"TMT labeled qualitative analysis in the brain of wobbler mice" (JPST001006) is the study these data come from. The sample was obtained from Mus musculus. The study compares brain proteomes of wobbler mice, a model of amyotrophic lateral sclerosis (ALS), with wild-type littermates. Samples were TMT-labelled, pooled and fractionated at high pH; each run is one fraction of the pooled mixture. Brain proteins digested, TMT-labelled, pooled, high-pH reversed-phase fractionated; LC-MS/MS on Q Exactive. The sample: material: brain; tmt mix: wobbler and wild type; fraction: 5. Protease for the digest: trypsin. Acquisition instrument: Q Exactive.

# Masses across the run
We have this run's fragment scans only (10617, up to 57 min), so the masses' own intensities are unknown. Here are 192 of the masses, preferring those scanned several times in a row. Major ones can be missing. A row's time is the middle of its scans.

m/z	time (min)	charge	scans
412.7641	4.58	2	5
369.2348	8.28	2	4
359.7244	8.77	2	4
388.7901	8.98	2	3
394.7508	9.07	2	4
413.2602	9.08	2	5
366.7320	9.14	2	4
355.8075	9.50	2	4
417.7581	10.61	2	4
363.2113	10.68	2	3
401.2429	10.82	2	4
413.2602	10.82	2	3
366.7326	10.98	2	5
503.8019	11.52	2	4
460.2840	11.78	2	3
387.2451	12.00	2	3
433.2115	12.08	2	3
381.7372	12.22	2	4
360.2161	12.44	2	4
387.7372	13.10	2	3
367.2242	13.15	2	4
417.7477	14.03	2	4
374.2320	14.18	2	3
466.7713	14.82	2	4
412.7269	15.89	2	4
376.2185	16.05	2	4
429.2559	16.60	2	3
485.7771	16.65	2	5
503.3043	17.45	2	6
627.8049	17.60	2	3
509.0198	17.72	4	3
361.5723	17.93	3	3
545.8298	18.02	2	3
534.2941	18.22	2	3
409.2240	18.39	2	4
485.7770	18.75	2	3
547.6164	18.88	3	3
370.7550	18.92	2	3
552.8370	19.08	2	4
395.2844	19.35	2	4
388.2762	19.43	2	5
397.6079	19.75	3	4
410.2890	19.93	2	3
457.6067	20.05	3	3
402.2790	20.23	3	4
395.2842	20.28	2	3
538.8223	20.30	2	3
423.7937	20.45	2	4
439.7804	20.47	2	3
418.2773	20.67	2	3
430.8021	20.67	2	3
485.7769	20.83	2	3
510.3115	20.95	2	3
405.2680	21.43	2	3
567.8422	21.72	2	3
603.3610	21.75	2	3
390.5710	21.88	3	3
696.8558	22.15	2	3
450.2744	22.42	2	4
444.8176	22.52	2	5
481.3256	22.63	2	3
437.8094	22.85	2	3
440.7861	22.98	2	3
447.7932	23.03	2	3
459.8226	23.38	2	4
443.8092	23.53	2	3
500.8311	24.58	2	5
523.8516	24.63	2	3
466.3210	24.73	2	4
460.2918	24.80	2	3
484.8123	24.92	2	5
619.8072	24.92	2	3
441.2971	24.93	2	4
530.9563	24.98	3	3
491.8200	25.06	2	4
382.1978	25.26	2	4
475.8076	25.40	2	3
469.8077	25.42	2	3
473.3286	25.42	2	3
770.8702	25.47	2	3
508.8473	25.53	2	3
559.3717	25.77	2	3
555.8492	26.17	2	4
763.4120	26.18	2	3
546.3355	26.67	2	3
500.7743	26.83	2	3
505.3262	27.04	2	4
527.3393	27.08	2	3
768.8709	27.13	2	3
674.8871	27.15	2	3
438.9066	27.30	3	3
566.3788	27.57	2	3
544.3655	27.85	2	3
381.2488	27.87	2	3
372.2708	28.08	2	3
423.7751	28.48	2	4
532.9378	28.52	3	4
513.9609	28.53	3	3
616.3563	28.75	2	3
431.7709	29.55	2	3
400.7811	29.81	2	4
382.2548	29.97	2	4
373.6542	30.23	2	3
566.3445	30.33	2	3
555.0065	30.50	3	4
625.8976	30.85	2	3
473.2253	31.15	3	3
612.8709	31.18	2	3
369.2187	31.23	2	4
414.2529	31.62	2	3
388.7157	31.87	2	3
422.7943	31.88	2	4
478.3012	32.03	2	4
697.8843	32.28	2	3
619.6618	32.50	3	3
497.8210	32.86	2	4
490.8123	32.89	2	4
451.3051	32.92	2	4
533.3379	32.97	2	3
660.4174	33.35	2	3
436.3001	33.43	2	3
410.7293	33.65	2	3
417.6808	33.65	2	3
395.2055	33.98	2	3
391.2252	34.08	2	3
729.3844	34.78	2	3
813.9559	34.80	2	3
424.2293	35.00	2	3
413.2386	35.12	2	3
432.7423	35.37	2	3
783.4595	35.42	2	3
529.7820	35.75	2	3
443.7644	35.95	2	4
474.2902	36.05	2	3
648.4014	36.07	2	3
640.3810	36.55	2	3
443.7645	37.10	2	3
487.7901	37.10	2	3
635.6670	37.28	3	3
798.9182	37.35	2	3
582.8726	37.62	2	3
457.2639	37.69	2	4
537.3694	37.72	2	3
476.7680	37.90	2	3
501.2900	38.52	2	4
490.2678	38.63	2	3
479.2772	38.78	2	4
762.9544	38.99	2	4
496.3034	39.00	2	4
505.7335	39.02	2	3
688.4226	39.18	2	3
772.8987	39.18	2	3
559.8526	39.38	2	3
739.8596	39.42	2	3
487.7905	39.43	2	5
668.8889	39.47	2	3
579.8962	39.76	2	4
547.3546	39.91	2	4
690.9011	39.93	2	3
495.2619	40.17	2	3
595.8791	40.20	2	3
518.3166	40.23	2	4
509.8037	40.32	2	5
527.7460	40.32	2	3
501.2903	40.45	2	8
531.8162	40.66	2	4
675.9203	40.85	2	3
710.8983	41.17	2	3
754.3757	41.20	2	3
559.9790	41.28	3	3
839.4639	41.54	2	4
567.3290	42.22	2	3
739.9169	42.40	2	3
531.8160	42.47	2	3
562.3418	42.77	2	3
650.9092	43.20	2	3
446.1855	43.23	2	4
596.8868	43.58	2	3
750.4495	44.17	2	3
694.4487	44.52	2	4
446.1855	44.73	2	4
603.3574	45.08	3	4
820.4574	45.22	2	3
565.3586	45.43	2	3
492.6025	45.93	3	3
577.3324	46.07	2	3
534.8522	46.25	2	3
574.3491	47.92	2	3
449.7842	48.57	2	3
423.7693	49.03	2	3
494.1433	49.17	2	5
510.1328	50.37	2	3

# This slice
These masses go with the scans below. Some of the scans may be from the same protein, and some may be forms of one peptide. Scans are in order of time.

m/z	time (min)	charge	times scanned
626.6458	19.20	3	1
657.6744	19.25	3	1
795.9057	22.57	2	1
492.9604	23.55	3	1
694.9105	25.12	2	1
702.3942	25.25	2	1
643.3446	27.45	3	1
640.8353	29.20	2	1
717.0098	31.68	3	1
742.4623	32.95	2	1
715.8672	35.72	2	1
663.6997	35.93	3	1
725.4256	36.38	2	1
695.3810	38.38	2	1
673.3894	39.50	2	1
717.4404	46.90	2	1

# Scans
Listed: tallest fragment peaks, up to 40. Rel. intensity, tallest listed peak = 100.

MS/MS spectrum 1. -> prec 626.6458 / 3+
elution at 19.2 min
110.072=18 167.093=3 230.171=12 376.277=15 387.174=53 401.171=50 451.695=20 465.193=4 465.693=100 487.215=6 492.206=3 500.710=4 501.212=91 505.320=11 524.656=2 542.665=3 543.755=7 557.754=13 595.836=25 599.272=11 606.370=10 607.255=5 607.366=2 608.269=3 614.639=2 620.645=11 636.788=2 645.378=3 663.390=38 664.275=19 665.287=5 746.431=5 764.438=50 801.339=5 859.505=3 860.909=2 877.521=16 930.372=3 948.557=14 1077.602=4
Proposed peptide: [TMT6plex]-C[Carbamidomethyl]GC[Carbamidomethyl]GHEALTGTEK[TMT6plex] [high]
Labelled peaks: 110.072 = immonium H, 230.171 = tag ion, 376.277 = y1, 401.171 = b5++, 465.693 = b6++, 492.206 = b7-H2O++, 501.212 = b7++, 505.320 = y2, 557.754 = b8++, 599.272 = b9-H2O++, 606.370 = y3, 607.255 = b3, 620.645 = parent-H2O+++, 636.788 = b10++, 645.378 = y4-H2O, 663.390 = y4, 664.275 = b4, 746.431 = y5-H2O, 764.438 = y5, 801.339 = b5, 859.505 = y6-H2O, 877.521 = y6, 930.372 = b6, 948.557 = y7, 1077.602 = y8

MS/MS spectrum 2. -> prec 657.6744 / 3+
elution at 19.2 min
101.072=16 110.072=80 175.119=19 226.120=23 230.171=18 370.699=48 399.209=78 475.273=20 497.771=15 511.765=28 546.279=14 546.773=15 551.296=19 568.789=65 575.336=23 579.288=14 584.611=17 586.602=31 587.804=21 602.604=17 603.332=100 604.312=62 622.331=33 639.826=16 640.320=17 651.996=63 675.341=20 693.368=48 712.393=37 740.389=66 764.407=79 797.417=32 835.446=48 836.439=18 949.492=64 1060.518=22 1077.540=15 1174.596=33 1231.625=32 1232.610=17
Proposed peptide: [TMT6plex]-TGSQHGPQNAAAATFQR [high]
Labelled peaks: 101.072 = immonium Q, 110.072 = immonium H, 175.119 = y1, 226.120 = int. PQ, 230.171 = tag ion, 370.699 = b5++, 399.209 = b6++, 475.273 = b3, 511.765 = b8++, 551.296 = y4, 568.789 = b9++, 575.336 = a4, 579.288 = y11-NH3++, 587.804 = y11++, 603.332 = b4, 604.312 = b10++, 622.331 = y5, 639.826 = b11++, 651.996 = parent-NH3+++, 675.341 = b12++, 693.368 = y6, 712.393 = a5, 740.389 = b5, 764.407 = y7, 797.417 = b6, 835.446 = y8, 949.492 = y9, 1060.518 = y10-NH3, 1077.540 = y10, 1174.596 = y11, 1231.625 = y12

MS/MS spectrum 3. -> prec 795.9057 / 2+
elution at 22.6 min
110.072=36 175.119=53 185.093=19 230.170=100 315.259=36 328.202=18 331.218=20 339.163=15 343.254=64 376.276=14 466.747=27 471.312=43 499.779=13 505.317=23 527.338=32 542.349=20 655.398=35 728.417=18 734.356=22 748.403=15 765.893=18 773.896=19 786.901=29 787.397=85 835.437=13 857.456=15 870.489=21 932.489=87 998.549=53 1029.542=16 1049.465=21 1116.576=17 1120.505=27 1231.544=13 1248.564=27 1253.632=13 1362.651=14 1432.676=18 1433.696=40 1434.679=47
Proposed peptide: [TMT6plex]-LQAGEETASHYR [high]
Labelled peaks: 110.072 = immonium H, 175.119 = y1, 230.170 = tag ion, 315.259 = a1, 343.254 = b1, 471.312 = b2, 542.349 = b3, 728.417 = b5, 734.356 = y6, 786.901 = parent-H2O++, 787.397 = parent-NH3++, 857.456 = b6, 1029.542 = b8, 1049.465 = y9, 1116.576 = b9, 1120.505 = y10, 1231.544 = y11-NH3, 1248.564 = y11, 1253.632 = b10

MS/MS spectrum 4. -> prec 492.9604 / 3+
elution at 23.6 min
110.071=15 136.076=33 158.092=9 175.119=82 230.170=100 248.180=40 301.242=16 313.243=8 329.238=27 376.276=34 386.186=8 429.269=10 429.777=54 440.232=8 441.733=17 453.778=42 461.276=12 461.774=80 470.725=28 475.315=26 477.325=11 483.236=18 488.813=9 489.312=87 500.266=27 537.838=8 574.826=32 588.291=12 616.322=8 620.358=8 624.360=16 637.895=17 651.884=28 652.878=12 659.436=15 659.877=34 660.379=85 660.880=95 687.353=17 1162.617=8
Proposed peptide: [TMT6plex]-VYQK[TMT6plex]PPMR [high]
Labelled peaks: 136.076 = immonium Y, 158.092 = y1-NH3, 175.119 = y1, 230.170 = tag ion, 301.242 = a1, 329.238 = b1, 386.186 = y3-NH3, 429.269 = y5++, 483.236 = y4-NH3, 489.312 = b4++, 500.266 = y4, 537.838 = b5++, 574.826 = y7++, 620.358 = b3, 651.884 = b7++

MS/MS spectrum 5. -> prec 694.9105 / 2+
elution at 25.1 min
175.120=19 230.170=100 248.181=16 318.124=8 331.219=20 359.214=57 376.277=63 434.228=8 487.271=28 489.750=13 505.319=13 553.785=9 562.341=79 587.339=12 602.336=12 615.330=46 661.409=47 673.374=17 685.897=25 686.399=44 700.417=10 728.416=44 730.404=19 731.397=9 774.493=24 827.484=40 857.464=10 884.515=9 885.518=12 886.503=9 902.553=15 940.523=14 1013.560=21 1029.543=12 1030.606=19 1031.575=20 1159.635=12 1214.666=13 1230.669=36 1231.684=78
Proposed peptide: [TMT6plex]-EQQLVGEK[TMT6plex] [high]
Labelled peaks: 230.170 = tag ion, 331.219 = a1, 359.214 = b1, 376.277 = y1, 487.271 = b2, 505.319 = y2, 562.341 = y3, 587.339 = a3, 615.330 = b3, 661.409 = y4, 686.399 = parent-NH3++, 700.417 = a4, 728.416 = b4, 774.493 = y5, 827.484 = b5, 885.518 = y6-NH3, 902.553 = y6, 1030.606 = y7

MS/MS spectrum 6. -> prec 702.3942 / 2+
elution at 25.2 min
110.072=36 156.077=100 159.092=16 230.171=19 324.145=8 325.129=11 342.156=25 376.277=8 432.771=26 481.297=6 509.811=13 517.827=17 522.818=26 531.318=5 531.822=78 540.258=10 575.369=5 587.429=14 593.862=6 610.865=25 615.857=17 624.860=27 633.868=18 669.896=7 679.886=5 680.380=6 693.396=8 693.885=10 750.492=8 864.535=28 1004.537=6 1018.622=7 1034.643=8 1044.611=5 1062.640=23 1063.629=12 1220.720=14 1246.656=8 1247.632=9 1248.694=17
Proposed peptide: [TMT6plex]-K[TMT6plex]YNPTWH [high]
Labelled peaks: 110.072 = immonium H, 156.077 = y1, 159.092 = immonium W, 230.171 = tag ion, 324.145 = y2-H2O, 342.156 = y2, 481.297 = b4++, 522.818 = b5-H2O++, 531.822 = b5++, 540.258 = y4, 587.429 = b1, 615.857 = b6-H2O++, 624.860 = b6++, 693.396 = parent-H2O++, 693.885 = parent-NH3++, 750.492 = b2, 864.535 = b3, 1034.643 = a5, 1062.640 = b5

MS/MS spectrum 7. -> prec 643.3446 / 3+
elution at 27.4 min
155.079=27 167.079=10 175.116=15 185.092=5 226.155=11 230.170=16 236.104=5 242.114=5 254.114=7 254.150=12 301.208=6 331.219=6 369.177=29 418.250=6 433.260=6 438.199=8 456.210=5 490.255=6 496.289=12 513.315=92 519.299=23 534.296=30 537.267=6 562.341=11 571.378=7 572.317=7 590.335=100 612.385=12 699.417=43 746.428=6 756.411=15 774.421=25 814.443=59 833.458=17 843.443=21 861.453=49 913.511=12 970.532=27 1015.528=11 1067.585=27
Proposed peptide: [TMT6plex]-TSTAPSSPGVDSVPLQR [high]
Labelled peaks: 185.092 = int. PS, 230.170 = tag ion, 242.114 = int. SPG, 254.150 = int. PGV, 331.219 = b1, 369.177 = int. PSSP, 418.250 = b2, 456.210 = int. PGVDS, 496.289 = y4-NH3, 513.315 = y4, 519.299 = b3, 534.296 = y10++, 562.341 = a4, 590.335 = b4, 612.385 = y5, 699.417 = y6, 746.428 = a6, 756.411 = b6-H2O, 774.421 = b6, 814.443 = y7, 833.458 = a7, 843.443 = b7-H2O, 861.453 = b7, 913.511 = y8, 970.532 = y9, 1015.528 = b9, 1067.585 = y10

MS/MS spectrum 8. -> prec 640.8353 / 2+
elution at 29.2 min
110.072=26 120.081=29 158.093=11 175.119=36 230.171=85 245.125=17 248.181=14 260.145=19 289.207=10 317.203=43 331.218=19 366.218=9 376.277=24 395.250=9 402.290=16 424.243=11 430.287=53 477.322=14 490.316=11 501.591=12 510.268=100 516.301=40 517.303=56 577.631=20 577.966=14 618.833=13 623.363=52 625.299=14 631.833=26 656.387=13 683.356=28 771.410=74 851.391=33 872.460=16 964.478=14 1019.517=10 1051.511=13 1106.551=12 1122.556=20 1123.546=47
Proposed peptide: [TMT6plex]-SLPEDTFSR [high]
Labelled peaks: 120.081 = immonium F, 158.093 = y1-NH3, 175.119 = y1, 230.171 = tag ion, 245.125 = y2-NH3, 289.207 = a1, 317.203 = b1, 402.290 = a2, 430.287 = b2, 510.268 = y4, 625.299 = y5, 631.833 = parent-H2O++, 656.387 = b4, 771.410 = b5, 851.391 = y7, 872.460 = b6, 964.478 = y8, 1019.517 = b7, 1106.551 = b8

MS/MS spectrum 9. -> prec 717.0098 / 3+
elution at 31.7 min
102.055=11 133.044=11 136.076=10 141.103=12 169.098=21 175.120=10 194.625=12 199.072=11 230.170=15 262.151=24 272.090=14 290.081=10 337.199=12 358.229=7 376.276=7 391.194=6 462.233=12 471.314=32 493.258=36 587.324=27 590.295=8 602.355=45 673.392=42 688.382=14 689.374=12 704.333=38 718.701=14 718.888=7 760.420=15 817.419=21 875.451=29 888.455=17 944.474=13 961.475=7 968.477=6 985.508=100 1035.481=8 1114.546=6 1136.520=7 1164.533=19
Proposed peptide: [TMT6plex]-AGIMASDC[Carbamidomethyl]EPALNQAESR [high]
Labelled peaks: 102.055 = immonium E, 133.044 = immonium C(cam), 141.103 = int. PA-CO, 169.098 = int. PA, 175.120 = y1, 230.170 = tag ion, 262.151 = y2, 290.081 = int. C[Carbamidomethyl]E, 358.229 = b2, 391.194 = y3, 462.233 = y4, 471.314 = b3, 493.258 = y9++, 590.295 = y5, 602.355 = b4, 673.392 = b5, 704.333 = y6, 760.420 = b6, 817.419 = y7, 875.451 = b7, 888.455 = y8, 968.477 = y9-NH3, 985.508 = y9, 1035.481 = b8, 1114.546 = y10, 1164.533 = b9

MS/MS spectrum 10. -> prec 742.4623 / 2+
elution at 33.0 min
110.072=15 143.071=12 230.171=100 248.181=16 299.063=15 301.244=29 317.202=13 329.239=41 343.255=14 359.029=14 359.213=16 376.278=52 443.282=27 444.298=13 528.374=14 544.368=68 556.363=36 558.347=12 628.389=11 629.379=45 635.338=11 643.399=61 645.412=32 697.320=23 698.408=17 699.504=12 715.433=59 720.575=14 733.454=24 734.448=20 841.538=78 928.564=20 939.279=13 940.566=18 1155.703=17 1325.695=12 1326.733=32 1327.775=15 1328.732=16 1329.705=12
Proposed peptide: [TMT6plex]-VNLSPVTPAK[TMT6plex] [high]
Labelled peaks: 230.171 = tag ion, 301.244 = a1, 329.239 = b1, 376.278 = y1, 443.282 = b2, 528.374 = a3, 544.368 = y3, 556.363 = b3, 628.389 = y4-NH3, 643.399 = b4, 645.412 = y4, 733.454 = parent-H2O++, 841.538 = y6, 928.564 = y7, 940.566 = b7, 1155.703 = y9

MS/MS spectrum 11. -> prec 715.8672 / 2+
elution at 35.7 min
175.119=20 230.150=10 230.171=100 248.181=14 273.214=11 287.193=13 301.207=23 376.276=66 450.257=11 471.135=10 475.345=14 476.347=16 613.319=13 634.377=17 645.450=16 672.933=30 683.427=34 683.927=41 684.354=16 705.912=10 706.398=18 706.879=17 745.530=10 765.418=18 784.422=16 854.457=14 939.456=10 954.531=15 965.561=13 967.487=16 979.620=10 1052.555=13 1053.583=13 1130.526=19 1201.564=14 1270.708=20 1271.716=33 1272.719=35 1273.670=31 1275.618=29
Proposed peptide: [TMT6plex]-AYGLMMATTSR [high]
Labelled peaks: 175.119 = y1, 230.171 = tag ion, 273.214 = a1, 301.207 = b1, 634.377 = b4, 765.418 = b5, 967.487 = b7, 1130.526 = y10
Probably mixed in: [TMT6plex]-GYYAVAVVK[TMT6plex], 2+, precursor 714.43. Ions: 376.276 = y1, 450.257 = b2, 475.345 = y2, 613.319 = b3, 645.450 = y4, 684.354 = b4, 854.457 = b6

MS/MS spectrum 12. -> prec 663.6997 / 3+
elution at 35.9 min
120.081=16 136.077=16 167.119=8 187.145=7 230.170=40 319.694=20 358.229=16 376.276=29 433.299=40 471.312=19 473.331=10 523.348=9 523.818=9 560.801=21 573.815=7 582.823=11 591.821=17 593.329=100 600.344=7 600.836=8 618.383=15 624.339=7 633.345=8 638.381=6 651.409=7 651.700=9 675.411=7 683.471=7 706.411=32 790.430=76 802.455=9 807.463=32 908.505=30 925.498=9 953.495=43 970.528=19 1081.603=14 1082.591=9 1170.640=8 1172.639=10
Proposed peptide: QIFGDYK[TMT6plex]TTIC[Carbamidomethyl]GK[TMT6plex] [high]
Labelled peaks: 120.081 = immonium F, 136.077 = immonium Y, 230.170 = tag ion, 376.276 = y1, 433.299 = y2, 582.823 = b8-H2O++, 591.821 = b8++, 593.329 = y3, 633.345 = b9-H2O++, 706.411 = y4, 790.430 = y5-NH3, 807.463 = y5, 908.505 = y6, 1081.603 = b7

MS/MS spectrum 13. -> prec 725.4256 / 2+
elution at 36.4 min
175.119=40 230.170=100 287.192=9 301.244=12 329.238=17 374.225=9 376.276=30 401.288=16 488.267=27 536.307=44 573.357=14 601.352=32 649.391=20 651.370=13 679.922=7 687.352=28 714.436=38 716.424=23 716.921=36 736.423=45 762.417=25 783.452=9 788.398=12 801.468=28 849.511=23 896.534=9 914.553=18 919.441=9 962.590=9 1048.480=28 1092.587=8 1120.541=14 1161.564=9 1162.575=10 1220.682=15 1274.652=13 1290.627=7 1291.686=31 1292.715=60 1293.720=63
Proposed peptide: [TMT6plex]-GSNLLSIC[Carbamidomethyl]K[TMT6plex] [high]
Labelled peaks: 230.170 = tag ion, 287.192 = b1, 374.225 = b2, 376.276 = y1, 488.267 = b3, 536.307 = y2, 573.357 = a4, 601.352 = b4, 649.391 = y3, 714.436 = b5, 716.424 = parent-H2O++, 716.921 = parent-NH3++, 736.423 = y4, 783.452 = b6-H2O, 801.468 = b6, 849.511 = y5, 896.534 = b7-H2O, 914.553 = b7, 962.590 = y6

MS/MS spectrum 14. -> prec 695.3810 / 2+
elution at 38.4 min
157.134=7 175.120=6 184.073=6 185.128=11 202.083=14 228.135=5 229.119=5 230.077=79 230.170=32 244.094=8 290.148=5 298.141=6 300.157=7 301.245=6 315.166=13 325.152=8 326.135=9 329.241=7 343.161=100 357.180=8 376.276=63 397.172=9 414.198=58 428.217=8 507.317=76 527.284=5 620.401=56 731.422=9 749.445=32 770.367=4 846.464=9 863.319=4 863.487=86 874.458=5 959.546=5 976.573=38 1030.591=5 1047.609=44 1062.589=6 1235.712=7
Proposed peptide: NDIAINELMK[TMT6plex] [high]
Labelled peaks: 157.134 = int. IA-CO, 185.128 = int. IA, 202.083 = a2, 228.135 = int. IN, 229.119 = int. DI, 230.077 = b2, 230.170 = tag ion, 244.094 = int. NE, 300.157 = int. DIA, 315.166 = a3, 325.152 = b3-H2O, 326.135 = b3-NH3, 343.161 = b3, 357.180 = int. INE, 376.276 = y1, 397.172 = b4-NH3, 414.198 = b4, 428.217 = int. AINE, 507.317 = y2, 527.284 = b5, 620.401 = y3, 749.445 = y4, 770.367 = b7, 846.464 = y5-NH3, 863.487 = y5, 959.546 = y6-NH3, 976.573 = y6, 1030.591 = y7-NH3, 1047.609 = y7

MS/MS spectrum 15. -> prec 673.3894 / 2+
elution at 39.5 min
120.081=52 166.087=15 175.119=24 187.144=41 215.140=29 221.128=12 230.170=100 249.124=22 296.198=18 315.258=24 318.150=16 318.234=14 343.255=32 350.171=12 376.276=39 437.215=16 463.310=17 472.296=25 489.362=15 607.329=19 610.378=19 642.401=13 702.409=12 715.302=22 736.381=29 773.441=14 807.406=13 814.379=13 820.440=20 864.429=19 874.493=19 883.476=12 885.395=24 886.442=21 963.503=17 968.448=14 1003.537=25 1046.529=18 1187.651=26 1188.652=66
Proposed peptide: [TMT6plex]-IETYFSK[TMT6plex] [high]
Labelled peaks: 120.081 = immonium F, 230.170 = tag ion, 315.258 = a1, 343.255 = b1, 376.276 = y1, 463.310 = y2, 472.296 = b2, 610.378 = y3, 773.441 = y4, 874.493 = y5, 883.476 = b5, 1003.537 = y6

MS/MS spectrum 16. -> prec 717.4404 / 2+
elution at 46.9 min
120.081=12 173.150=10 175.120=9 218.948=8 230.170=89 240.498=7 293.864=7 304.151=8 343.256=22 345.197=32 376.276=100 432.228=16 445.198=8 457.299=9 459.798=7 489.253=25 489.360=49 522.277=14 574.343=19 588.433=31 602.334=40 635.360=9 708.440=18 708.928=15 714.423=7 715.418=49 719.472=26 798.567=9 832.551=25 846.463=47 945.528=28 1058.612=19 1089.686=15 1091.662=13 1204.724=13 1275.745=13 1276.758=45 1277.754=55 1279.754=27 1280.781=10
Proposed peptide: [TMT6plex]-DSGILMVLK[TMT6plex] [high]
Labelled peaks: 230.170 = tag ion, 345.197 = b1, 376.276 = y1, 432.228 = b2, 489.253 = b3, 489.360 = y2, 574.343 = a4, 588.433 = y3, 602.334 = b4, 708.440 = parent-H2O++, 708.928 = parent-NH3++, 715.418 = b5, 719.472 = y4, 832.551 = y5, 846.463 = b6, 945.528 = b7, 1058.612 = b8, 1089.686 = y8

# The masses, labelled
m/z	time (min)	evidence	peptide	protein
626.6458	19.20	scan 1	[TMT6plex]-C[Carbamidomethyl]GC[Carbamidomethyl]GHEALTGTEK[TMT6plex]	Plp1
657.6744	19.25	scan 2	[TMT6plex]-TGSQHGPQNAAAATFQR	Ctnnd2
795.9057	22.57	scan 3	[TMT6plex]-LQAGEETASHYR	Ncdn
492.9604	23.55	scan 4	[TMT6plex]-VYQK[TMT6plex]PPMR	Ctnnd2
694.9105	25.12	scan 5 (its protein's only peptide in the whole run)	[TMT6plex]-EQQLVGEK[TMT6plex]	Dag1 (rests on one peptide)
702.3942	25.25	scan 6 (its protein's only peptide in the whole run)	[TMT6plex]-K[TMT6plex]YNPTWH	Dynll1 (or a close relative) (rests on one peptide)
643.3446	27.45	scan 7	[TMT6plex]-TSTAPSSPGVDSVPLQR	Ctnnd2
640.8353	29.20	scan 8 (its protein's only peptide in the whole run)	[TMT6plex]-SLPEDTFSR	Htt (rests on one peptide)
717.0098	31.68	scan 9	[TMT6plex]-AGIMASDC[Carbamidomethyl]EPALNQAESR	Ncdn
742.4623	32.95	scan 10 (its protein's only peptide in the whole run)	[TMT6plex]-VNLSPVTPAK[TMT6plex]	Cracd (rests on one peptide)
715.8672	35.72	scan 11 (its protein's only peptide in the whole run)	[TMT6plex]-AYGLMMATTSR	Nrxn2 (rests on one peptide)
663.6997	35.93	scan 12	QIFGDYK[TMT6plex]TTIC[Carbamidomethyl]GK[TMT6plex]	Plp1
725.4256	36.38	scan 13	[TMT6plex]-GSNLLSIC[Carbamidomethyl]K[TMT6plex]	Plp1
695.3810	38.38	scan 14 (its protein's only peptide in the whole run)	NDIAINELMK[TMT6plex]	Psmd7 (rests on one peptide)
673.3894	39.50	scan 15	[TMT6plex]-IETYFSK[TMT6plex]	Plp1
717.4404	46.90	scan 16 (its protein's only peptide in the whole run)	[TMT6plex]-DSGILMVLK[TMT6plex]	Cmc1 (rests on one peptide)

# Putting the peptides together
- Scans 1, 12, 13 and 15: 4 peptides of Myelin proteolipid protein (Plp1, P60202). These scans cover residues 33-45, 47-53, 99-111 and 221-229 of its 277 residues.
- Scans 2, 4 and 7: 3 peptides of Catenin delta-2 (Ctnnd2, O35927). These scans cover residues 425-432 and 452-485 of its 1247 residues.
- Scans 3 and 9: 2 peptides of Neurochondrin (Ncdn, Q9Z0E0). These scans cover residues 15-32 and 707-718 of its 729 residues.